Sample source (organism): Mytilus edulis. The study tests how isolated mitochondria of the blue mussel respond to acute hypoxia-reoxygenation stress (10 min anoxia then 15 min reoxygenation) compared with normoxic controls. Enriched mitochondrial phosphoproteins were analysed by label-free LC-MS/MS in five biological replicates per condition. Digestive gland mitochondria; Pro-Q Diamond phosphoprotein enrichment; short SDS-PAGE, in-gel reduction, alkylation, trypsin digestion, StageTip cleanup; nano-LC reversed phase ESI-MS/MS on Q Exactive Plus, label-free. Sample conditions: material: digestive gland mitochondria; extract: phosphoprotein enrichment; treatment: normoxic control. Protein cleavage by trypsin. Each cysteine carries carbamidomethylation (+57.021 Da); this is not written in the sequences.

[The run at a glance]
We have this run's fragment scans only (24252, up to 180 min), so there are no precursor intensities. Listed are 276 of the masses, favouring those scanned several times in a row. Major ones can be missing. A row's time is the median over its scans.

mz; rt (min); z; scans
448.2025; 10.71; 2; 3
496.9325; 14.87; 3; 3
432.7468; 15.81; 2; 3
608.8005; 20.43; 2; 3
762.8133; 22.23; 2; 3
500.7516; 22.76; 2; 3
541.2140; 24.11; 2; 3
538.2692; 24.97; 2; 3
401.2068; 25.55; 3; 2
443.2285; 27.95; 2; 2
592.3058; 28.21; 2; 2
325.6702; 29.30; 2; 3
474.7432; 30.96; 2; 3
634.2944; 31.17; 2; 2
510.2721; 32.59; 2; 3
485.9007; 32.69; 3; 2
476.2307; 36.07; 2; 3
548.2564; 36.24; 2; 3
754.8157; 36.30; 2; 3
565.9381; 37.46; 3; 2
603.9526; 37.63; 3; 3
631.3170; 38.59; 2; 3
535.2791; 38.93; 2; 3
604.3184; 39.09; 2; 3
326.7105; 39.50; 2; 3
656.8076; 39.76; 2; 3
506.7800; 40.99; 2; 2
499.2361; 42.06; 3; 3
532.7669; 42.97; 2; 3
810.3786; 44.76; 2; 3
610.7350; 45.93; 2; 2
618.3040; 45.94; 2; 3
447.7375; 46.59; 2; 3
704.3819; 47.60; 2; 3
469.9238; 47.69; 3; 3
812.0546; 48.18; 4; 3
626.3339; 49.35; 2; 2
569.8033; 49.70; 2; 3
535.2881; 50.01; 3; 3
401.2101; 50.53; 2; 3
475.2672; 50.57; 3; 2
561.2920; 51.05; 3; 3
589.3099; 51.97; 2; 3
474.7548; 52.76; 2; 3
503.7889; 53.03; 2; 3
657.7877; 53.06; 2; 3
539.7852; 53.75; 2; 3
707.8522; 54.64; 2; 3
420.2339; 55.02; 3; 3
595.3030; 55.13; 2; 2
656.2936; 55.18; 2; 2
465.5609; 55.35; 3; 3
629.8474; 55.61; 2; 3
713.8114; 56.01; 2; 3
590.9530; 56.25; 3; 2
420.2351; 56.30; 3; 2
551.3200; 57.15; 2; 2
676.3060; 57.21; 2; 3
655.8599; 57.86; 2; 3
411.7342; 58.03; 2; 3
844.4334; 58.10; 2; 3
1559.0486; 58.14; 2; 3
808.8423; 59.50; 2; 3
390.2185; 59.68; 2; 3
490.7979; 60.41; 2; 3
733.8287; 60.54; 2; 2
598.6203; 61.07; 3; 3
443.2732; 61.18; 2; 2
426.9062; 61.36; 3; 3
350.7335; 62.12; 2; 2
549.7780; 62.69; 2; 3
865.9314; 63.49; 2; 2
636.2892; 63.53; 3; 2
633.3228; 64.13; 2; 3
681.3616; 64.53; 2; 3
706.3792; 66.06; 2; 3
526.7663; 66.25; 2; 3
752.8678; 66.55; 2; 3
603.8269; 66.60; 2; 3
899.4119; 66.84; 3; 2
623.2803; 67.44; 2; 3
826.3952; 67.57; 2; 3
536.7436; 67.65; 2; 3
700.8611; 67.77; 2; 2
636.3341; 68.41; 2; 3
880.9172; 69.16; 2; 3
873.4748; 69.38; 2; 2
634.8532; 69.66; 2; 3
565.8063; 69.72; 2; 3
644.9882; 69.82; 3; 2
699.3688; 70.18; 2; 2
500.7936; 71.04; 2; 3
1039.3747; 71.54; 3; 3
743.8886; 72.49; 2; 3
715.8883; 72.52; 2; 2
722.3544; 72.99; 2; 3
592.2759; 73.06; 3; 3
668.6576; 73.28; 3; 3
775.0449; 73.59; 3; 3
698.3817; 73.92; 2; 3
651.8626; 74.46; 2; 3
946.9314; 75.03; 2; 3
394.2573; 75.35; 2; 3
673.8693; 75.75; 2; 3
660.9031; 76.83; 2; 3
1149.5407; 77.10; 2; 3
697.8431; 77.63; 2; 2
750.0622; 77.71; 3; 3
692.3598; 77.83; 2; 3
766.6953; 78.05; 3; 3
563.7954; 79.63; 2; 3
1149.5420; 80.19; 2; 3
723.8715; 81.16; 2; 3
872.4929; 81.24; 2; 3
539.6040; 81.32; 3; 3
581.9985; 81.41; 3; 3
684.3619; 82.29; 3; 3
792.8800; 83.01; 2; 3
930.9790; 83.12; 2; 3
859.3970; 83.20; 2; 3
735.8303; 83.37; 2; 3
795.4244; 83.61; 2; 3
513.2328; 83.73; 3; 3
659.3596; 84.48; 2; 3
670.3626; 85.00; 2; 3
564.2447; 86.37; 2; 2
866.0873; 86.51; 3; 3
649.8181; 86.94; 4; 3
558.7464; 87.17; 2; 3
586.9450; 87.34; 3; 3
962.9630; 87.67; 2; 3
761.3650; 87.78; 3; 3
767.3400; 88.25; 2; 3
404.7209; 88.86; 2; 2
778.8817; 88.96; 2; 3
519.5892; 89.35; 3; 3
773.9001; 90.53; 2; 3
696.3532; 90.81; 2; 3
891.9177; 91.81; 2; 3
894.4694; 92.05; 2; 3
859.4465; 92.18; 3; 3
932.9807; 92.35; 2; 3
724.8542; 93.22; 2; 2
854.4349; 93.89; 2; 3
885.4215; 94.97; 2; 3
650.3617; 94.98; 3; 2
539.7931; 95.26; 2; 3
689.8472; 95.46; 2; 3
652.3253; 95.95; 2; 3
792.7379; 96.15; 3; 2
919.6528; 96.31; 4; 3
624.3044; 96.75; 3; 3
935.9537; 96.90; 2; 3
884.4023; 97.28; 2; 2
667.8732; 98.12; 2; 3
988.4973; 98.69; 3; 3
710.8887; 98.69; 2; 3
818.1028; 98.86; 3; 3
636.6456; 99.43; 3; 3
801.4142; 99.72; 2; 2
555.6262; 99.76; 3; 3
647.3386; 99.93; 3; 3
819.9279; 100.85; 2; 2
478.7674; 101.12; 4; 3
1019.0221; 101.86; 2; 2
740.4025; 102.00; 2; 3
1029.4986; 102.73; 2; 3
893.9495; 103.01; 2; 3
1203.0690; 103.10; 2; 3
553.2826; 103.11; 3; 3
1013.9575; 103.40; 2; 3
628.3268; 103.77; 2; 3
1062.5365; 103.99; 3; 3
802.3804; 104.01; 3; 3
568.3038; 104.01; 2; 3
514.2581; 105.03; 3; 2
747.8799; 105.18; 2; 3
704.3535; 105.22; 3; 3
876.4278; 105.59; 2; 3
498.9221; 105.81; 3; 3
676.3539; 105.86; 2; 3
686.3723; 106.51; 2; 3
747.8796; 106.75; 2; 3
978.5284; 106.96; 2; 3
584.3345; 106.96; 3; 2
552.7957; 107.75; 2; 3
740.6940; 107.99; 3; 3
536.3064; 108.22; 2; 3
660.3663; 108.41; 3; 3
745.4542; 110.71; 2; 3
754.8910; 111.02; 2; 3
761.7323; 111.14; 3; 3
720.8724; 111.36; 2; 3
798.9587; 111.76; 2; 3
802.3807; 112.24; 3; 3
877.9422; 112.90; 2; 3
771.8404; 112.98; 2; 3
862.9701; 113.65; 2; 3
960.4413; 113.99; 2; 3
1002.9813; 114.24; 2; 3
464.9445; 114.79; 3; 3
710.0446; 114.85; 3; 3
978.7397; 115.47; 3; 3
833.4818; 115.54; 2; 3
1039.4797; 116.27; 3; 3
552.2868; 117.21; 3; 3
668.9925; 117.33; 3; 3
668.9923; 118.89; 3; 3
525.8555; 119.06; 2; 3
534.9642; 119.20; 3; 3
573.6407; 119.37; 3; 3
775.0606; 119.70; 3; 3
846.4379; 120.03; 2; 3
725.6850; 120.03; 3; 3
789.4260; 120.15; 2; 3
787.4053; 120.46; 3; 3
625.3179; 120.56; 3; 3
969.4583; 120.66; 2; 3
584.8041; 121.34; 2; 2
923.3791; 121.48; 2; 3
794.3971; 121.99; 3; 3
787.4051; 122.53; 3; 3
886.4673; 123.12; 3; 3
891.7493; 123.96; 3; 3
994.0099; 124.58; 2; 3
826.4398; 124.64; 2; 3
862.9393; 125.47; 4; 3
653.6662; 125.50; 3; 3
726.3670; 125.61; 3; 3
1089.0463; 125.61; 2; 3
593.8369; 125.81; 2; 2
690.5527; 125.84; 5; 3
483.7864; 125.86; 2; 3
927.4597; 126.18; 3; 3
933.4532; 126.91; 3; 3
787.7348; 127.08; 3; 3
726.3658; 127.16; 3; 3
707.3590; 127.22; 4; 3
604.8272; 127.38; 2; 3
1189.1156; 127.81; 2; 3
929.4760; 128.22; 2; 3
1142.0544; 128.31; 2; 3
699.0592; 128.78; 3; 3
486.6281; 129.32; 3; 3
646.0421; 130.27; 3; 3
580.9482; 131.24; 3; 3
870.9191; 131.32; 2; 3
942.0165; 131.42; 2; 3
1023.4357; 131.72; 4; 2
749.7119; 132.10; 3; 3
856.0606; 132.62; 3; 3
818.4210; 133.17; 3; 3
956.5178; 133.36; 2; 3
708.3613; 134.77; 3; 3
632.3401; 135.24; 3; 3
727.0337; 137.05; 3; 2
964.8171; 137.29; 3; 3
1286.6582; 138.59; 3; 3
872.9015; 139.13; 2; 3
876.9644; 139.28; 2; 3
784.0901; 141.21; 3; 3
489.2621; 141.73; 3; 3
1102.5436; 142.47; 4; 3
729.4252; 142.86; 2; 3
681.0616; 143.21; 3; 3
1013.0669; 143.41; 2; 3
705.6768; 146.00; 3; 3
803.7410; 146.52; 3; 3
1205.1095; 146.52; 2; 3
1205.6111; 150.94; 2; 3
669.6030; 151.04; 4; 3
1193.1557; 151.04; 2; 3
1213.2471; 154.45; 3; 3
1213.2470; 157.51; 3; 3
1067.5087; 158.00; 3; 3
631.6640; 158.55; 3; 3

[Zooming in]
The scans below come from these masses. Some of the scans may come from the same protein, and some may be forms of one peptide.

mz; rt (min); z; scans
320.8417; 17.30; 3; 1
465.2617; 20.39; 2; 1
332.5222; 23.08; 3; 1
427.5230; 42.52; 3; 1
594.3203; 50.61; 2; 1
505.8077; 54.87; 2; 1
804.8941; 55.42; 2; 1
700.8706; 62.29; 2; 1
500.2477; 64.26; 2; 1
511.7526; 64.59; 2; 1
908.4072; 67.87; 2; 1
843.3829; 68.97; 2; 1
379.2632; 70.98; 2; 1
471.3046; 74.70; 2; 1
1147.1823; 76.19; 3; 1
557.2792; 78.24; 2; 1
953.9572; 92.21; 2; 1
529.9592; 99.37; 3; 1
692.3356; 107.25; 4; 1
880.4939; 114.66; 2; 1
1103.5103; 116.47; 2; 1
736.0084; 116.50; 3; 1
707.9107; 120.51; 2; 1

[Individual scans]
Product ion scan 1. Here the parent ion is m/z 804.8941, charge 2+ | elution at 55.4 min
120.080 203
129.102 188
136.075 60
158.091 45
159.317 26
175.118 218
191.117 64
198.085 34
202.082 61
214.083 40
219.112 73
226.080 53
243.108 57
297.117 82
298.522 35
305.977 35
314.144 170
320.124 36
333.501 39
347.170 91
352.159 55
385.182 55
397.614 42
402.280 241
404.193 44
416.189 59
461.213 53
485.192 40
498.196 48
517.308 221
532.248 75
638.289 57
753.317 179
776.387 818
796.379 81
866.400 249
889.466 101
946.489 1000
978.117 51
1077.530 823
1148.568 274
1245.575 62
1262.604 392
Labelled peaks: 120.08 [immonium F], 158.09 [y1-NH3], 175.12 [y1], 191.12 [a2], 219.11 [b2], 243.11 [int. QN], 314.14 [int. AQN], 347.17 [b3], 385.18 [int. AQNA], 402.28 [y3], 461.21 [b4], 517.31 [y4], 532.25 [b5], 776.39 [y7], 796.38 [prec-NH3++], 889.47 [y8], 946.49 [y9], 1077.53 [y10], 1148.57 [y11], 1245.58 [y12-NH3], 1262.60 [y12]
Match: FAQNAMGIGSDDKVR
Estimated probability: 99%

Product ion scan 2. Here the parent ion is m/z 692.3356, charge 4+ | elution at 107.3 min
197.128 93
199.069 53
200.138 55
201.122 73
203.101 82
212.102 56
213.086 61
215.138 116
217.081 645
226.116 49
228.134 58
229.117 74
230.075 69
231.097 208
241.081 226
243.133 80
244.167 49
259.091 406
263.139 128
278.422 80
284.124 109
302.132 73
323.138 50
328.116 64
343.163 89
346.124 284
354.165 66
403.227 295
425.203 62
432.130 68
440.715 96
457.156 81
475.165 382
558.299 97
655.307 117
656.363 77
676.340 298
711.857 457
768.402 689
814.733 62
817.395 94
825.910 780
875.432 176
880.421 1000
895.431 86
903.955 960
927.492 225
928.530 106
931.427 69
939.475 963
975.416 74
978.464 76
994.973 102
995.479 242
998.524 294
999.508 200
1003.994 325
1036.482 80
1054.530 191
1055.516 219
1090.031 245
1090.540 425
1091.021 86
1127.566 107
Labelled peaks: 199.07 [b2-H2O], 201.12 [int. SL], 203.10 [int. TE-CO], 213.09 [int. DP], 215.14 [int. EI-CO], 217.08 [b2], 226.12 [int. PQ], 228.13 [int. AGV], 229.12 [int. DL], 231.10 [int. TE], 241.08 [int. EE-H2O], 243.13 [int. EI], 259.09 [int. EE], 284.12 [int. ATE-H2O], 302.13 [int. ATE], 328.12 [b3-H2O], 343.16 [int. AGVD], 346.12 [b3], 403.23 [y3], 440.72 [y7++], 457.16 [b4-H2O], 475.17 [b4], 655.31 [y5], 676.34 [y11++], 711.86 [y12++], 768.40 [y13++], 817.40 [y14-NH3++], 825.91 [y14++], 875.43 [y15++], 880.42 [y7], 895.43 [y16-NH3++], 903.96 [y16++], 939.48 [y17++], 995.48 [y18-NH3++], 1003.99 [y18++], 1054.53 [y19++], 1090.03 [y20++], 1090.54 [y20++ M+1]
Match: SEEEIATEAGVDLASLRDPQHDLDR
Estimated probability: 99%

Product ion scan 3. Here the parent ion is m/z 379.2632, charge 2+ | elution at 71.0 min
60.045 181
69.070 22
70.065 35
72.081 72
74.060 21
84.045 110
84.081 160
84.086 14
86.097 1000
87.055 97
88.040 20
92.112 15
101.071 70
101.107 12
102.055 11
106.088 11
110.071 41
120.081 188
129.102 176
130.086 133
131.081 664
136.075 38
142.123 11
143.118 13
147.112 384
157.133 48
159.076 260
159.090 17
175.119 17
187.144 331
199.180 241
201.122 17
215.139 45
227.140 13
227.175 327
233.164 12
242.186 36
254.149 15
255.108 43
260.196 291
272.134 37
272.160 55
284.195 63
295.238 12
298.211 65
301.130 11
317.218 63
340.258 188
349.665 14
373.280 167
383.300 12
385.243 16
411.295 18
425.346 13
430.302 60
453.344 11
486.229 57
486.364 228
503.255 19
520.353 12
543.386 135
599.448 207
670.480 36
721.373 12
Labelled peaks: 60.05 [a1], 84.08 [immonium K-NH3], 86.10 [immonium L/I], 101.11 [immonium K], 129.10 [y1-H2O], 130.09 [y1-NH3], 131.08 [a2], 147.11 [y1], 159.08 [b2], 199.18 [int. LL-CO], 227.18 [int. LL], 242.19 [y2-H2O], 254.15 [b3-H2O], 260.20 [y2], 272.16 [b3], 298.21 [int. ALL], 340.26 [int. LLL], 373.28 [y3], 385.24 [b4], 411.30 [int. ALLL], 453.34 [int. LLLI], 486.36 [y4], 599.45 [y5], 670.48 [y6]
Match: SALLLIK
Estimated probability: 98%

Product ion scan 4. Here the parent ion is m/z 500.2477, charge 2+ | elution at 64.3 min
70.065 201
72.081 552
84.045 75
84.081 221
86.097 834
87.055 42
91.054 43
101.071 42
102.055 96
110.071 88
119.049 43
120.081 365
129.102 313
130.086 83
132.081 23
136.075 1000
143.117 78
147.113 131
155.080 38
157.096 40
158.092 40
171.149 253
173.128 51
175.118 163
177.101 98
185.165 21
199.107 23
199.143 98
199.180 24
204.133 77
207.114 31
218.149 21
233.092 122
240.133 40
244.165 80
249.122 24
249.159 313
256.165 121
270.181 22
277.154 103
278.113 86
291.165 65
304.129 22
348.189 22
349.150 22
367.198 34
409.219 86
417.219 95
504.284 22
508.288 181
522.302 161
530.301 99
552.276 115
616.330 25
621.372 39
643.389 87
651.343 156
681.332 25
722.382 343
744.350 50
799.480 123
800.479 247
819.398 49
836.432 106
Labelled peaks: 84.05 [immonium E-H2O], 86.10 [immonium L/I], 87.06 [immonium N], 102.06 [immonium E], 120.08 [immonium F], 136.08 [immonium Y], 158.09 [y1-NH3], 175.12 [y1], 278.11 [b2], 349.15 [b3], 409.22 [y3], 522.30 [y4], 651.34 [y5], 722.38 [y6], 819.40 [y7-NH3], 836.43 [y7]
Match: YNAELSFR
Estimated probability: 99%
Likely co-fragmented peptide: LYAVGGFSGK, 2+, precursor 499.77. Ions: 147.11 [y1], 204.13 [y2], 277.15 [b2], 291.17 [y3], 348.19 [b3], 504.28 [b5], 552.28 [y6]

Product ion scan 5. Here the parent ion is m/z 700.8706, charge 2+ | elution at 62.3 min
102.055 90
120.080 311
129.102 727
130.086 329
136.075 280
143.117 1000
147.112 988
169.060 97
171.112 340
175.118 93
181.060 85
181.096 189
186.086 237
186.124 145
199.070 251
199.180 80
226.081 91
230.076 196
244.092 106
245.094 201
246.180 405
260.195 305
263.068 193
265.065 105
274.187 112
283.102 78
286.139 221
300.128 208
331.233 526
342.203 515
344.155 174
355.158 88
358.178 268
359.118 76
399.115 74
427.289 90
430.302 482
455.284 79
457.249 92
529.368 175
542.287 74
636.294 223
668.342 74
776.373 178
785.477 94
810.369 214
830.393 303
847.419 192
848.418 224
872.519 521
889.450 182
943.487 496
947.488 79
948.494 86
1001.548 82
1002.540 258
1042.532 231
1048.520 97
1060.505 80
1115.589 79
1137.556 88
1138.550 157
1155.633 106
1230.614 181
Labelled peaks: 102.06 [immonium E], 129.10 [y1-H2O], 130.09 [y1-NH3], 143.12 [a2], 147.11 [y1], 171.11 [b2], 260.20 [y2], 286.14 [b3], 331.23 [y3], 344.16 [int. SQQ], 359.12 [int. DNE], 430.30 [y4], 529.37 [y5], 785.48 [y7], 872.52 [y8], 1001.55 [y9], 1115.59 [y10], 1230.61 [y11]
Match: GIDNESQQVVAIK
Estimated probability: 99%

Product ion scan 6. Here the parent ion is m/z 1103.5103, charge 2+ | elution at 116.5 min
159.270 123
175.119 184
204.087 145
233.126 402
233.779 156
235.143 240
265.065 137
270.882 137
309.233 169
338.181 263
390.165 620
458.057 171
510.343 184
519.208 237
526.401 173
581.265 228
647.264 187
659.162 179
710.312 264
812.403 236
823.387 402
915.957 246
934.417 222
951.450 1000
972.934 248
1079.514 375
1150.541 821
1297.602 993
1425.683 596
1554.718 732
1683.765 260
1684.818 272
Labelled peaks: 175.12 [y1], 235.14 [a2], 338.18 [y2], 390.17 [int. PYE], 519.21 [int. PYEE], 581.27 [y4], 647.26 [int. PYEEQ], 710.31 [y5], 823.39 [y6], 934.42 [y7-NH3], 951.45 [y7], 1079.51 [y8], 1150.54 [y9], 1297.60 [y10], 1425.68 [y11], 1554.72 [y12], 1683.77 [y13]
Match: YVPYEEQFAQQIENEYR
Estimated probability: 99%

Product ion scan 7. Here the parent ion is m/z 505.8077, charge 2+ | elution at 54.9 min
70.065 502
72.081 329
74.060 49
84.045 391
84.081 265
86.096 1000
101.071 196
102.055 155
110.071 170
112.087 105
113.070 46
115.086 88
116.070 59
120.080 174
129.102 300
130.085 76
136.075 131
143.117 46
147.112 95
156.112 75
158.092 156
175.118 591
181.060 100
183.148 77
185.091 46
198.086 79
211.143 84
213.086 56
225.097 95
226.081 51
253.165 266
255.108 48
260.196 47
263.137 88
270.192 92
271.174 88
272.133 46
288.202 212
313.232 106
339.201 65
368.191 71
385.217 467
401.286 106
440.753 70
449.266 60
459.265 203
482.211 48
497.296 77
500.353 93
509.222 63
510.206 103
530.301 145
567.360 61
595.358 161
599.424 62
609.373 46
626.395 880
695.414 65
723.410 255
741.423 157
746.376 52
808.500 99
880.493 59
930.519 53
Labelled peaks: 70.07 [immonium P], 84.05 [immonium Q-NH3], 86.10 [immonium L/I], 101.07 [immonium Q], 112.09 [immonium R-NH3], 158.09 [y1-NH3], 175.12 [y1], 183.15 [int. PL-CO], 185.09 [int. DP-CO], 211.14 [int. PL], 213.09 [int. DP], 253.17 [b2-NH3], 270.19 [b2], 271.17 [y2-NH3], 272.13 [int. RD], 288.20 [y2], 339.20 [int. PLQ], 368.19 [b3-NH3], 385.22 [b3], 440.75 [y7-NH3++], 449.27 [y7++], 497.30 [prec-NH3++], 567.36 [a5], 595.36 [b5], 609.37 [y5-NH3], 626.40 [y5], 695.41 [a6], 723.41 [b6], 741.42 [y6], 880.49 [y7-NH3]
Match: LRDPLQLR
Estimated probability: 99%

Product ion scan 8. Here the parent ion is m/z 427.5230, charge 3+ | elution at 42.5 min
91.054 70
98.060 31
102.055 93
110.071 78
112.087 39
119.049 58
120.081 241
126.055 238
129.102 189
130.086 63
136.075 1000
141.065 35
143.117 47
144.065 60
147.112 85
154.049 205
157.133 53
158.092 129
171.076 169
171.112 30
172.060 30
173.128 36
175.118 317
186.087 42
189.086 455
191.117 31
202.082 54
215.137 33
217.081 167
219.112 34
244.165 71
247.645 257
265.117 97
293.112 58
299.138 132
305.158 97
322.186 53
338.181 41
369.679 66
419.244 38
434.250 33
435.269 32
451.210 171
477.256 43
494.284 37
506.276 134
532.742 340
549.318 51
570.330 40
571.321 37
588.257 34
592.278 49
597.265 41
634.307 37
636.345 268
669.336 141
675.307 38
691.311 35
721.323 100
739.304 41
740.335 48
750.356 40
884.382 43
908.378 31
Labelled peaks: 102.06 [immonium E], 112.09 [immonium R-NH3], 136.08 [immonium Y], 158.09 [y1-NH3], 175.12 [y1], 189.09 [a2], 217.08 [b2], 247.65 [y3++], 265.12 [int. EY-CO], 293.11 [int. EY], 305.16 [y4++], 369.68 [y5++], 451.21 [y6++], 477.26 [y3-NH3], 494.28 [y3], 532.74 [y7++], 588.26 [y8-H2O++], 592.28 [y4-NH3], 597.27 [y8++], 721.32 [y5-NH3], 884.38 [y6-NH3]
Match: SEYYEDYRR
Estimated probability: 99%

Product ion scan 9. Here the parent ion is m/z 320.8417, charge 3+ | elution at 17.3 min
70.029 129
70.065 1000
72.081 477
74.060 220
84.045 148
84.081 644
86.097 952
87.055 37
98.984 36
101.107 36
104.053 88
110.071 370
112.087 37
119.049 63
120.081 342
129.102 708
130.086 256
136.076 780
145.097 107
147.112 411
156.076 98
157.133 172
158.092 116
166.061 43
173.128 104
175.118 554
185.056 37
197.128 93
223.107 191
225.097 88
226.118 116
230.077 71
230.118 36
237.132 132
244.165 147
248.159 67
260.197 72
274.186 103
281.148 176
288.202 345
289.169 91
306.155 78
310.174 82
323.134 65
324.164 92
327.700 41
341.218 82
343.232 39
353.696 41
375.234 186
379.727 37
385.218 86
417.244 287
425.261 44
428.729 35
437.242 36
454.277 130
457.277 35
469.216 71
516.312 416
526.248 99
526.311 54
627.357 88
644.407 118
Labelled peaks: 72.08 [immonium V], 84.05 [immonium E-H2O], 84.08 [immonium K-NH3], 86.10 [immonium L/I], 87.06 [immonium N], 101.11 [immonium K], 112.09 [immonium R-NH3], 158.09 [y1-NH3], 175.12 [y1], 185.06 [b2-H2O], 223.11 [b4++], 288.20 [y2], 379.73 [y6++], 417.24 [y3], 428.73 [y7-NH3++], 437.24 [y7++], 516.31 [y4], 644.41 [y5]
Match: SN(+0.98)NKVEIR
Estimated probability: 60%
Next best: DSNKIDIR 30%

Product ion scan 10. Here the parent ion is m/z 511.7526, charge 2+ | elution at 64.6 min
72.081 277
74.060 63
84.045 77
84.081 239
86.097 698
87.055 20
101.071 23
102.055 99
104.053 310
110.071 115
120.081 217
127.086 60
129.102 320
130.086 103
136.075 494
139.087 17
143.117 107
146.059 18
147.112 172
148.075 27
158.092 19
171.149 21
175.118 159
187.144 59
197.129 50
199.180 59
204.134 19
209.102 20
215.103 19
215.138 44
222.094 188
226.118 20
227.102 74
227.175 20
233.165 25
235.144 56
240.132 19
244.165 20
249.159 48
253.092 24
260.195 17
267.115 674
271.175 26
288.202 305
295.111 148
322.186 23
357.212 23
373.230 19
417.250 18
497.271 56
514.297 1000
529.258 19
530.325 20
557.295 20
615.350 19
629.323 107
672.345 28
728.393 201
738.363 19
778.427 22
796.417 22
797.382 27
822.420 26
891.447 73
Labelled peaks: 72.08 [immonium V], 84.05 [immonium E-H2O], 86.10 [immonium L/I], 102.06 [immonium E], 104.05 [immonium M], 136.08 [immonium Y], 158.09 [y1-NH3], 175.12 [y1], 215.10 [int. VD], 227.10 [int. PE], 267.12 [a2], 271.18 [y2-NH3], 288.20 [y2], 295.11 [b2], 497.27 [y4-NH3], 514.30 [y4], 629.32 [y5], 728.39 [y6], 891.45 [y7]
Match: MYVDPEIR
Estimated probability: 99%

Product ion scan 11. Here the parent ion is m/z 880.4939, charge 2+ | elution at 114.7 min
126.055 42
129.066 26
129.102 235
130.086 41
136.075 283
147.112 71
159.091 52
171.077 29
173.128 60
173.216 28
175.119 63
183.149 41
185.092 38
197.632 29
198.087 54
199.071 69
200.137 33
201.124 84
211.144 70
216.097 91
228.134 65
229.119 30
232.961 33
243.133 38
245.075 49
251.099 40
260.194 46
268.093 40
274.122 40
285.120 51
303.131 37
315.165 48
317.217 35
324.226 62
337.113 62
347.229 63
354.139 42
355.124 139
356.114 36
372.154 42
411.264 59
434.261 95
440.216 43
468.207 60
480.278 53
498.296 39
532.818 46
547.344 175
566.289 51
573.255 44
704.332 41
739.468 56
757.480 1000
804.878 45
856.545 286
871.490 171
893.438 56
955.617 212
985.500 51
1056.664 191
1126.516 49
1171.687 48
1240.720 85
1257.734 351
Labelled peaks: 129.10 [y1-H2O], 130.09 [y1-NH3], 147.11 [y1], 173.13 [int. SL-CO], 183.15 [int. PL-CO], 198.09 [b2-H2O], 199.07 [b2-NH3], 201.12 [int. SL], 211.14 [int. PL], 216.10 [b2], 260.19 [y2], 285.12 [b3-H2O], 303.13 [b3], 315.17 [int. LSN], 324.23 [int. PLL], 347.23 [y3], 372.15 [b4-H2O], 434.26 [y4], 547.34 [y5], 573.26 [b6-NH3], 739.47 [y7-H2O], 757.48 [y7], 856.55 [y8], 871.49 [prec-H2O++], 955.62 [y9], 985.50 [b10-H2O], 1056.66 [y10], 1240.72 [y12-NH3], 1257.73 [y12]
Match: QSSSLSNTVVPLLSSLK
Estimated probability: 99%

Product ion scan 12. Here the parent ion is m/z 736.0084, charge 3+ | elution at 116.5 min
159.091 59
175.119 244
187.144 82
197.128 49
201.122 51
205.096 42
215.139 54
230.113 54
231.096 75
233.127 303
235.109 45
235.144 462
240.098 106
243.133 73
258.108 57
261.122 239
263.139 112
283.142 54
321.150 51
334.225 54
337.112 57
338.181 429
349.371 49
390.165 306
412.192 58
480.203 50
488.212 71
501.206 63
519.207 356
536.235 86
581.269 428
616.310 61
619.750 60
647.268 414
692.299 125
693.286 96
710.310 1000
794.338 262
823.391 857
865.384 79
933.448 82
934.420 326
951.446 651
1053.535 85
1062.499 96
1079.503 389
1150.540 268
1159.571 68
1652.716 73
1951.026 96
Same neutral mass as scan 6, at another charge and at about the same time. Shared peaks include that scan's y1, y2, y4, y5, y6, y7, y8 and y9.
Labelled peaks: 175.12 [y1], 197.13 [int. VP], 215.14 [int. IE-CO], 230.11 [int. EQ-CO], 233.13 [int. PY-CO], 235.14 [a2], 240.10 [int. EQ-H2O], 243.13 [int. IE], 258.11 [int. EQ], 261.12 [int. PY], 263.14 [b2], 321.15 [y2-NH3], 338.18 [y2], 390.17 [int. PYE], 519.21 [int. PYEE], 581.27 [y4], 647.27 [int. PYEEQ], 692.30 [y5-H2O], 693.29 [y5-NH3], 710.31 [y5], 794.34 [int. PYEEQF], 823.39 [y6], 933.45 [y7-H2O], 934.42 [y7-NH3], 951.45 [y7], 1062.50 [y8-NH3], 1079.50 [y8], 1150.54 [y9]
Match: YVPYEEQFAQQIENEYR
Estimated probability: 99%

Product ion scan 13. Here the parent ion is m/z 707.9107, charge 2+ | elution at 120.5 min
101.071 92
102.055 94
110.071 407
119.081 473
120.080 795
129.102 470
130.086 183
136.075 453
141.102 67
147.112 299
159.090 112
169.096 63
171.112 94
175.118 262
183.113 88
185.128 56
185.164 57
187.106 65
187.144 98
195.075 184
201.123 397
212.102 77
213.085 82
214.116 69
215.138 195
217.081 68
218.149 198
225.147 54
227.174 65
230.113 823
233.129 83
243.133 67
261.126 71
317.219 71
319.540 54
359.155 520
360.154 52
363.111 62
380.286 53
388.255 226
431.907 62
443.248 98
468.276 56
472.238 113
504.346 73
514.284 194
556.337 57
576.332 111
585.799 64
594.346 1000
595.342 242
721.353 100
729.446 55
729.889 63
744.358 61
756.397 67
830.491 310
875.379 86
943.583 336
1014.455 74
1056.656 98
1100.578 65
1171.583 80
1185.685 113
Labelled peaks: 101.07 [immonium Q], 102.06 [immonium E], 129.10 [y1-H2O], 130.09 [y1-NH3], 147.11 [y1], 201.12 [y2-NH3], 212.10 [b2-H2O], 213.09 [b2-NH3], 218.15 [y2], 230.11 [b2], 317.22 [y3], 359.16 [b3], 388.26 [y4], 443.25 [int. LLTD], 472.24 [b4], 729.45 [y7], 830.49 [y8], 943.58 [y9], 1056.66 [y10], 1185.69 [y11]
Match: TQELLTDIIAVAK
Estimated probability: 99%

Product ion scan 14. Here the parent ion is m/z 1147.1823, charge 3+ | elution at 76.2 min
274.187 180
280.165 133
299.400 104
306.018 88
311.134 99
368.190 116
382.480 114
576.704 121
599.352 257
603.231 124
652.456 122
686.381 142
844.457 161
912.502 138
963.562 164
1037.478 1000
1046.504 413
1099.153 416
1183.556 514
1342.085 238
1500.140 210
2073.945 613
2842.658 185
Labelled peaks: 274.19 [y2], 311.13 [b4-H2O], 599.35 [y5], 686.38 [y6], 844.46 [y8], 1037.48 [y21++], 1046.50 [y10], 1183.56 [y11], 2073.95 [y21]
Match: GSPSLSTGAGGGGYTDPYGGGSESGVHSDASSPVEVR via the M+1 peak
Estimated probability: 60%

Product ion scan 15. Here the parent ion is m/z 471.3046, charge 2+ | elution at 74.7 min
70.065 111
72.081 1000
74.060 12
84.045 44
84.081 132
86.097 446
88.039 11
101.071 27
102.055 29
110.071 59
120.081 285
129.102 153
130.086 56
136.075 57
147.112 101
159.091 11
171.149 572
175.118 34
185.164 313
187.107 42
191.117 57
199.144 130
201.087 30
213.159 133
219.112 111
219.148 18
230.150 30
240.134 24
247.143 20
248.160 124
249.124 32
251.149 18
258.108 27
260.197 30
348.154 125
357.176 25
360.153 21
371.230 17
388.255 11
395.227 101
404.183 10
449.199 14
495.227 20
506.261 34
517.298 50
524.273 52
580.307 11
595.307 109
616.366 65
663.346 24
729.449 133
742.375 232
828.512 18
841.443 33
Labelled peaks: 72.08 [immonium V], 84.05 [immonium E-H2O], 84.08 [immonium K-NH3], 86.10 [immonium L/I], 101.07 [immonium Q], 102.06 [immonium E], 129.10 [y1-H2O], 130.09 [y1-NH3], 147.11 [y1], 185.16 [a2], 213.16 [b2], 258.11 [int. EQ], 260.20 [y2], 357.18 [int. VEQ], 371.23 [y3-NH3], 388.26 [y3], 517.30 [y4], 616.37 [y5], 729.45 [y6], 828.51 [y7]
Match: LVLVEQLK
Estimated probability: 99%

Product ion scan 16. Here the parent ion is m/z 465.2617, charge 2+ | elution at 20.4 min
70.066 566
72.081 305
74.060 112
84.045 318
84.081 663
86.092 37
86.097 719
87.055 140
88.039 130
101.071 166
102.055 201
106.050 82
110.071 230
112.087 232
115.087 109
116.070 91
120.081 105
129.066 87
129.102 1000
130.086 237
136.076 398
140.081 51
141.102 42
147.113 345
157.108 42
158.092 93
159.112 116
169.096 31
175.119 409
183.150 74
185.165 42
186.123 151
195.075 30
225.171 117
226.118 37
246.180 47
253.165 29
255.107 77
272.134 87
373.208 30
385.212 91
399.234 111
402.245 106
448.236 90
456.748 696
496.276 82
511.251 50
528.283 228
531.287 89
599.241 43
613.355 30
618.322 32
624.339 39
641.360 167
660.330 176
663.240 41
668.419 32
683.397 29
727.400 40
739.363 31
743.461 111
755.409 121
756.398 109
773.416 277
Labelled peaks: 84.05 [immonium E-H2O], 86.10 [immonium L/I], 87.06 [immonium N], 102.06 [immonium E], 112.09 [immonium R-NH3], 157.11 [y1-H2O], 158.09 [y1-NH3], 175.12 [y1], 253.17 [b2-NH3], 272.13 [y2-NH3], 399.23 [b3], 402.25 [y3], 456.75 [prec-NH3++], 511.25 [b4-NH3], 528.28 [b4], 531.29 [y4], 624.34 [b5-NH3], 641.36 [b5], 660.33 [y5], 755.41 [b6], 756.40 [y6-NH3], 773.42 [y6]
Match: RLEEINR
Estimated probability: 98%

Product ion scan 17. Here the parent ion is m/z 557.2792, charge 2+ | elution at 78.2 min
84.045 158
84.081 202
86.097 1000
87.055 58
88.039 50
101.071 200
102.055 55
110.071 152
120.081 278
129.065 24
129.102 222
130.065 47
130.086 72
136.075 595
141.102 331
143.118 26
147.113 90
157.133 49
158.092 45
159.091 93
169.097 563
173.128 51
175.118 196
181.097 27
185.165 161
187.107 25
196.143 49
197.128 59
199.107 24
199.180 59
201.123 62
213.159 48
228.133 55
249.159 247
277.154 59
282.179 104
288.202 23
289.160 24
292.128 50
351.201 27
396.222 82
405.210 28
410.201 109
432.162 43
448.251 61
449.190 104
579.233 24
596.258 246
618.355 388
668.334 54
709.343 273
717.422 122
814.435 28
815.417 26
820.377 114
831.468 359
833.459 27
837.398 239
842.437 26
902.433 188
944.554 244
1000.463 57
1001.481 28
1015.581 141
Labelled peaks: 84.05 [immonium Q-NH3], 86.10 [immonium L/I], 87.06 [immonium N], 101.07 [immonium Q], 120.08 [immonium F], 136.08 [immonium Y], 158.09 [y1-NH3], 175.12 [y1], 249.16 [a2], 277.15 [b2], 289.16 [y2], 292.13 [int. YQ], 405.21 [b3], 432.16 [y3-NH3], 449.19 [y3], 579.23 [y4-NH3], 596.26 [y4], 709.34 [y5], 820.38 [y6-NH3], 837.40 [y6], 1000.46 [y7]
Match: LYQLFCNR
Estimated probability: 99%

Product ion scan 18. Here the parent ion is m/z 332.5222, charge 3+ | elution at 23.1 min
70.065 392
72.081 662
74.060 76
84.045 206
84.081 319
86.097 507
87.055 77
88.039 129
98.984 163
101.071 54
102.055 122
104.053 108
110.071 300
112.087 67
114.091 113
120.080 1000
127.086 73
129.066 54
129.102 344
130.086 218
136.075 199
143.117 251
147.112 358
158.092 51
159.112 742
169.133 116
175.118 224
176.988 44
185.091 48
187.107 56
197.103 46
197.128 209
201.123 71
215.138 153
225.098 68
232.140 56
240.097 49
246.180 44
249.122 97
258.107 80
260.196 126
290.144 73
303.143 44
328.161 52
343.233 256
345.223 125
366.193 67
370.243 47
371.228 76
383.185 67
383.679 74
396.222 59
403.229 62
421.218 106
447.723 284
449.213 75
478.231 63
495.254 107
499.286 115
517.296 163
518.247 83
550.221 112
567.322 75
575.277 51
Labelled peaks: 70.07 [immonium P], 72.08 [immonium V], 74.06 [y1++], 84.05 [immonium E-H2O], 84.08 [immonium K-NH3], 86.10 [immonium L/I], 102.06 [immonium E], 110.07 [immonium H], 129.10 [y1-H2O], 130.09 [y1-NH3], 147.11 [y1], 159.11 [a2], 187.11 [b2], 246.18 [y2], 343.23 [y3], 396.22 [y7-H2O++], 421.22 [int. SHPV], 567.32 [y5]
Match: SVELSHPVK
Estimated probability: 99%

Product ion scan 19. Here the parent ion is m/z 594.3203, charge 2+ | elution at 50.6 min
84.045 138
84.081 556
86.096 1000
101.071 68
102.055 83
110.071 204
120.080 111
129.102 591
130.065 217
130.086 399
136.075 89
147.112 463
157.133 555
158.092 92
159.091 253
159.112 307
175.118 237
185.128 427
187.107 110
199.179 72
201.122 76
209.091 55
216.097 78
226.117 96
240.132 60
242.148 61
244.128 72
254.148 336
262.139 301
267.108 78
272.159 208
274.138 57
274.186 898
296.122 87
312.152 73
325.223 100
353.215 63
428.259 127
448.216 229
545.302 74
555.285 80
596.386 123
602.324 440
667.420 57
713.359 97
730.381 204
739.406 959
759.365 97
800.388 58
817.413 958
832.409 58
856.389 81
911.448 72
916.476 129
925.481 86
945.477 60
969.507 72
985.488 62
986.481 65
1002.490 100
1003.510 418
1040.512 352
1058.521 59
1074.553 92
Labelled peaks: 84.05 [immonium Q-NH3], 86.10 [immonium L/I], 101.07 [immonium Q], 157.13 [a2], 158.09 [y1-NH3], 159.11 [int. SV-CO], 175.12 [y1], 185.13 [b2], 187.11 [int. SV], 216.10 [int. SQ], 254.15 [b3-H2O], 272.16 [b3], 274.14 [int. SVS], 274.19 [y2], 353.22 [b4-H2O], 545.30 [y5], 602.32 [y6], 713.36 [y7-NH3], 730.38 [y7], 800.39 [y8-NH3], 817.41 [y8], 916.48 [y9], 986.48 [y10-NH3], 1003.51 [y10], 1074.55 [y11]
Match: LASVSQGGVDVR
Estimated probability: 99%

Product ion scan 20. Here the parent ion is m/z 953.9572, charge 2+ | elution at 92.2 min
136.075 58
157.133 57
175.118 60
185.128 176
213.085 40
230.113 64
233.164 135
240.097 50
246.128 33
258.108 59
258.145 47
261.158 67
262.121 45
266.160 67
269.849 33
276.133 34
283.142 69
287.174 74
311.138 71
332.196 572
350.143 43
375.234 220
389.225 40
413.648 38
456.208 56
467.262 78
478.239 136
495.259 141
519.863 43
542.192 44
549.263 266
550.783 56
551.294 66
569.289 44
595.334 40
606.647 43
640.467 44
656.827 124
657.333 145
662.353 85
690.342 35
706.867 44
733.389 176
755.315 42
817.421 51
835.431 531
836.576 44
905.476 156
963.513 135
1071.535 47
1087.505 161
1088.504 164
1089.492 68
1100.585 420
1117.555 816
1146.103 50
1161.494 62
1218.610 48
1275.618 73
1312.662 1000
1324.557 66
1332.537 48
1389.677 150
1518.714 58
Labelled peaks: 233.16 [a2], 258.15 [y2-H2O], 261.16 [b2], 389.23 [b3], 456.21 [int. PDTAA], 549.26 [y4], 569.29 [int. PDTAAL], 662.35 [y5], 733.39 [y6], 905.48 [y8], 1117.56 [y10], 1218.61 [y11], 1275.62 [y12], 1389.68 [y13], 1518.71 [b14]
Match: LFQENGTPDTAALCLEK
Estimated probability: 90%

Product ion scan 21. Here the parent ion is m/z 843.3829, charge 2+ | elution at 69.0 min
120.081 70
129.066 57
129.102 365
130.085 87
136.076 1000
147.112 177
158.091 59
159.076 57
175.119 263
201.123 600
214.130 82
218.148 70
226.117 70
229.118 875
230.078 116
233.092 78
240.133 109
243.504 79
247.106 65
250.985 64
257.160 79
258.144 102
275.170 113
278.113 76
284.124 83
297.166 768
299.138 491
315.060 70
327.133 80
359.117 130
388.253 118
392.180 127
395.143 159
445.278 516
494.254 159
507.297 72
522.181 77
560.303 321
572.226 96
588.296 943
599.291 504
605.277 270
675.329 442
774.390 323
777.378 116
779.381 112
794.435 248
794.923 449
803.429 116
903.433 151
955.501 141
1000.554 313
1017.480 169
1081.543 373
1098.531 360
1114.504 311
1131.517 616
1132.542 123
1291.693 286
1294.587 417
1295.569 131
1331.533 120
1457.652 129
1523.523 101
Labelled peaks: 129.10 [y1-H2O], 130.09 [y1-NH3], 136.08 [immonium Y], 147.11 [y1], 201.12 [a2], 229.12 [b2], 257.16 [y2-H2O], 258.14 [y2-NH3], 275.17 [y2], 278.11 [int. YN], 299.14 [int. YY-CO], 327.13 [int. YY], 388.25 [y3], 392.18 [b3], 445.28 [y4], 560.30 [y5], 675.33 [y6], 774.39 [y7], 903.43 [y8], 1017.48 [y9], 1114.50 [y10-NH3], 1131.52 [y10], 1294.59 [y11], 1457.65 [y12]
Match: VEYYNNEVDDGLQK
Estimated probability: 99%

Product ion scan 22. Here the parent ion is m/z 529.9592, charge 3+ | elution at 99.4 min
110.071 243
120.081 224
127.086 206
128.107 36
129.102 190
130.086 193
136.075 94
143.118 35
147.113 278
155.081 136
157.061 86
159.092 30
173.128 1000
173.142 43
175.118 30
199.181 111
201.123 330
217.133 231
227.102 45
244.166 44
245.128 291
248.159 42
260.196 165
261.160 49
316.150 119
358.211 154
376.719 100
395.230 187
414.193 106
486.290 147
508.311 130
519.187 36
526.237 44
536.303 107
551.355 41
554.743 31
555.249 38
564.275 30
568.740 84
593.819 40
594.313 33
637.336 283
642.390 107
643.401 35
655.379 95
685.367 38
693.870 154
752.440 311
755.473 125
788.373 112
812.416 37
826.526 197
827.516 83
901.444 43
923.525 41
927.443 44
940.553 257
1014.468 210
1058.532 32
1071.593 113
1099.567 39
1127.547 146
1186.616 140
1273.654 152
Labelled peaks: no ion series assigned
Match: none found

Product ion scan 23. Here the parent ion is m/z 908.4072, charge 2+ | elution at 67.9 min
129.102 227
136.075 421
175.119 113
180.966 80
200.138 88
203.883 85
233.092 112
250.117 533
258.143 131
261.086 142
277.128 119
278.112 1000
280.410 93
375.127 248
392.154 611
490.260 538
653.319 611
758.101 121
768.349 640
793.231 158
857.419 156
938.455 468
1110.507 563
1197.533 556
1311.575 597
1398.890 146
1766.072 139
Labelled peaks: 129.10 [y1-H2O], 136.08 [immonium Y], 250.12 [a2], 258.14 [y2-NH3], 261.09 [b2-NH3], 278.11 [b2], 375.13 [b3-NH3], 392.15 [b3], 490.26 [y4], 653.32 [y5], 768.35 [y6], 938.46 [y8], 1110.51 [y10], 1197.53 [y11], 1311.58 [y12]
Match: NYNLNSGDGIDYSQQK
Estimated probability: 99%

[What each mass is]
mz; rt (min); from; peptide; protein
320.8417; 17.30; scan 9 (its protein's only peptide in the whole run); SN(+0.98)NKVEIR (uncertain); Large ribosomal subunit protein mL62 (A0A8S3UAD4), if the peptide is right (rests on one peptide)
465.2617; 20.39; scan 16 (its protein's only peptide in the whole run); RLEEINR; Carrier domain-containing protein (A0A8S3TLV5) (rests on one peptide)
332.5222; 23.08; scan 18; SVELSHPVK; Gamma-soluble NSF attachment protein (A0A8S3QAW8)
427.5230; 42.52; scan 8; SEYYEDYRR; non-specific serine/threonine protein kinase (A0A8S3VAQ7)
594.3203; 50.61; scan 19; LASVSQGGVDVR; non-specific serine/threonine protein kinase (A0A8S3VAQ7)
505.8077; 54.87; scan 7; LRDPLQLR; Calcium uniporter protein (A0A8S3TRA9)
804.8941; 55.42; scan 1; FAQNAMGIGSDDKVR; EPN (A0A8S3PRM5)
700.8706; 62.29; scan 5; GIDNESQQVVAIK; non-specific serine/threonine protein kinase (A0A8S3VAQ7)
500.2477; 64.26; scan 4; YNAELSFR; Anoctamin (A0A8S3RFU4)
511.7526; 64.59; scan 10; MYVDPEIR; non-specific serine/threonine protein kinase (A0A8S3VAQ7)
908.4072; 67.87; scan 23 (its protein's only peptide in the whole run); NYNLNSGDGIDYSQQK; Parkin coregulated gene protein homolog,Parkin coregulated gene protein (A0A8S3RZQ4) (rests on one peptide)
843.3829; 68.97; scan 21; VEYYNNEVDDGLQK; Anoctamin (A0A8S3RFU4)
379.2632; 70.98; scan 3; SALLLIK; Gamma-soluble NSF attachment protein (A0A8S3QAW8)
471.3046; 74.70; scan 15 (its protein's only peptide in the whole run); LVLVEQLK; Uncharacterized protein (A0A8S3TGV4) (rests on one peptide)
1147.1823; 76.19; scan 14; GSPSLSTGAGGGGYTDPYGGGSESGVHSDASSPVEVR via the M+1 peak (uncertain); EPN (A0A8S3PRM5), if the peptide is right
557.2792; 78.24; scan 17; LYQLFCNR; SEC23-interacting protein,Phospholipase DDHD2 (A0A8S3VJI1)
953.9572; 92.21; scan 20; LFQENGTPDTAALCLEK; Gamma-soluble NSF attachment protein (A0A8S3QAW8)
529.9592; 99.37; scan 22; unassigned; -
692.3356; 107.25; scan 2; SEEEIATEAGVDLASLRDPQHDLDR; Cytochrome b-c1 complex subunit Rieske, mitochondrial (A0A8S3V1V5)
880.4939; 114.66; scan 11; QSSSLSNTVVPLLSSLK; non-specific serine/threonine protein kinase (A0A8S3VAQ7)
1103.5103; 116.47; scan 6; YVPYEEQFAQQIENEYR; SEC23-interacting protein,Phospholipase DDHD2 (A0A8S3VJI1)
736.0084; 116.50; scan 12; YVPYEEQFAQQIENEYR; SEC23-interacting protein,Phospholipase DDHD2 (A0A8S3VJI1)
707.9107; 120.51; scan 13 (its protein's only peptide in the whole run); TQELLTDIIAVAK; Transmembrane protein 98 (A0A8S3RD38) (rests on one peptide)

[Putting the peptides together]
- Scans 3, 18 and 20: 3 peptides of Gamma-soluble NSF attachment protein (MEDL_6358, A0A8S3QAW8). These scans cover residues 133-149, 153-161 and 189-195 of its 340 residues.
- Scans 4 and 21: 2 peptides of Anoctamin (MEDL_22418, A0A8S3RFU4). These scans cover residues 264-271 and 477-490 of its 676 residues.
- Scans 5, 8, 10, 11 and 19: 5 peptides of non-specific serine/threonine protein kinase (MEDL_63589, A0A8S3VAQ7). These scans cover residues 21-28, 46-58, 498-523 and 563-574 of its 584 residues.
- Scans 6, 12 and 17: 2 peptides of SEC23-interacting protein,Phospholipase DDHD2 (MEDL_67739, A0A8S3VJI1). These scans cover residues 373-389 and 585-592 of its 745 residues.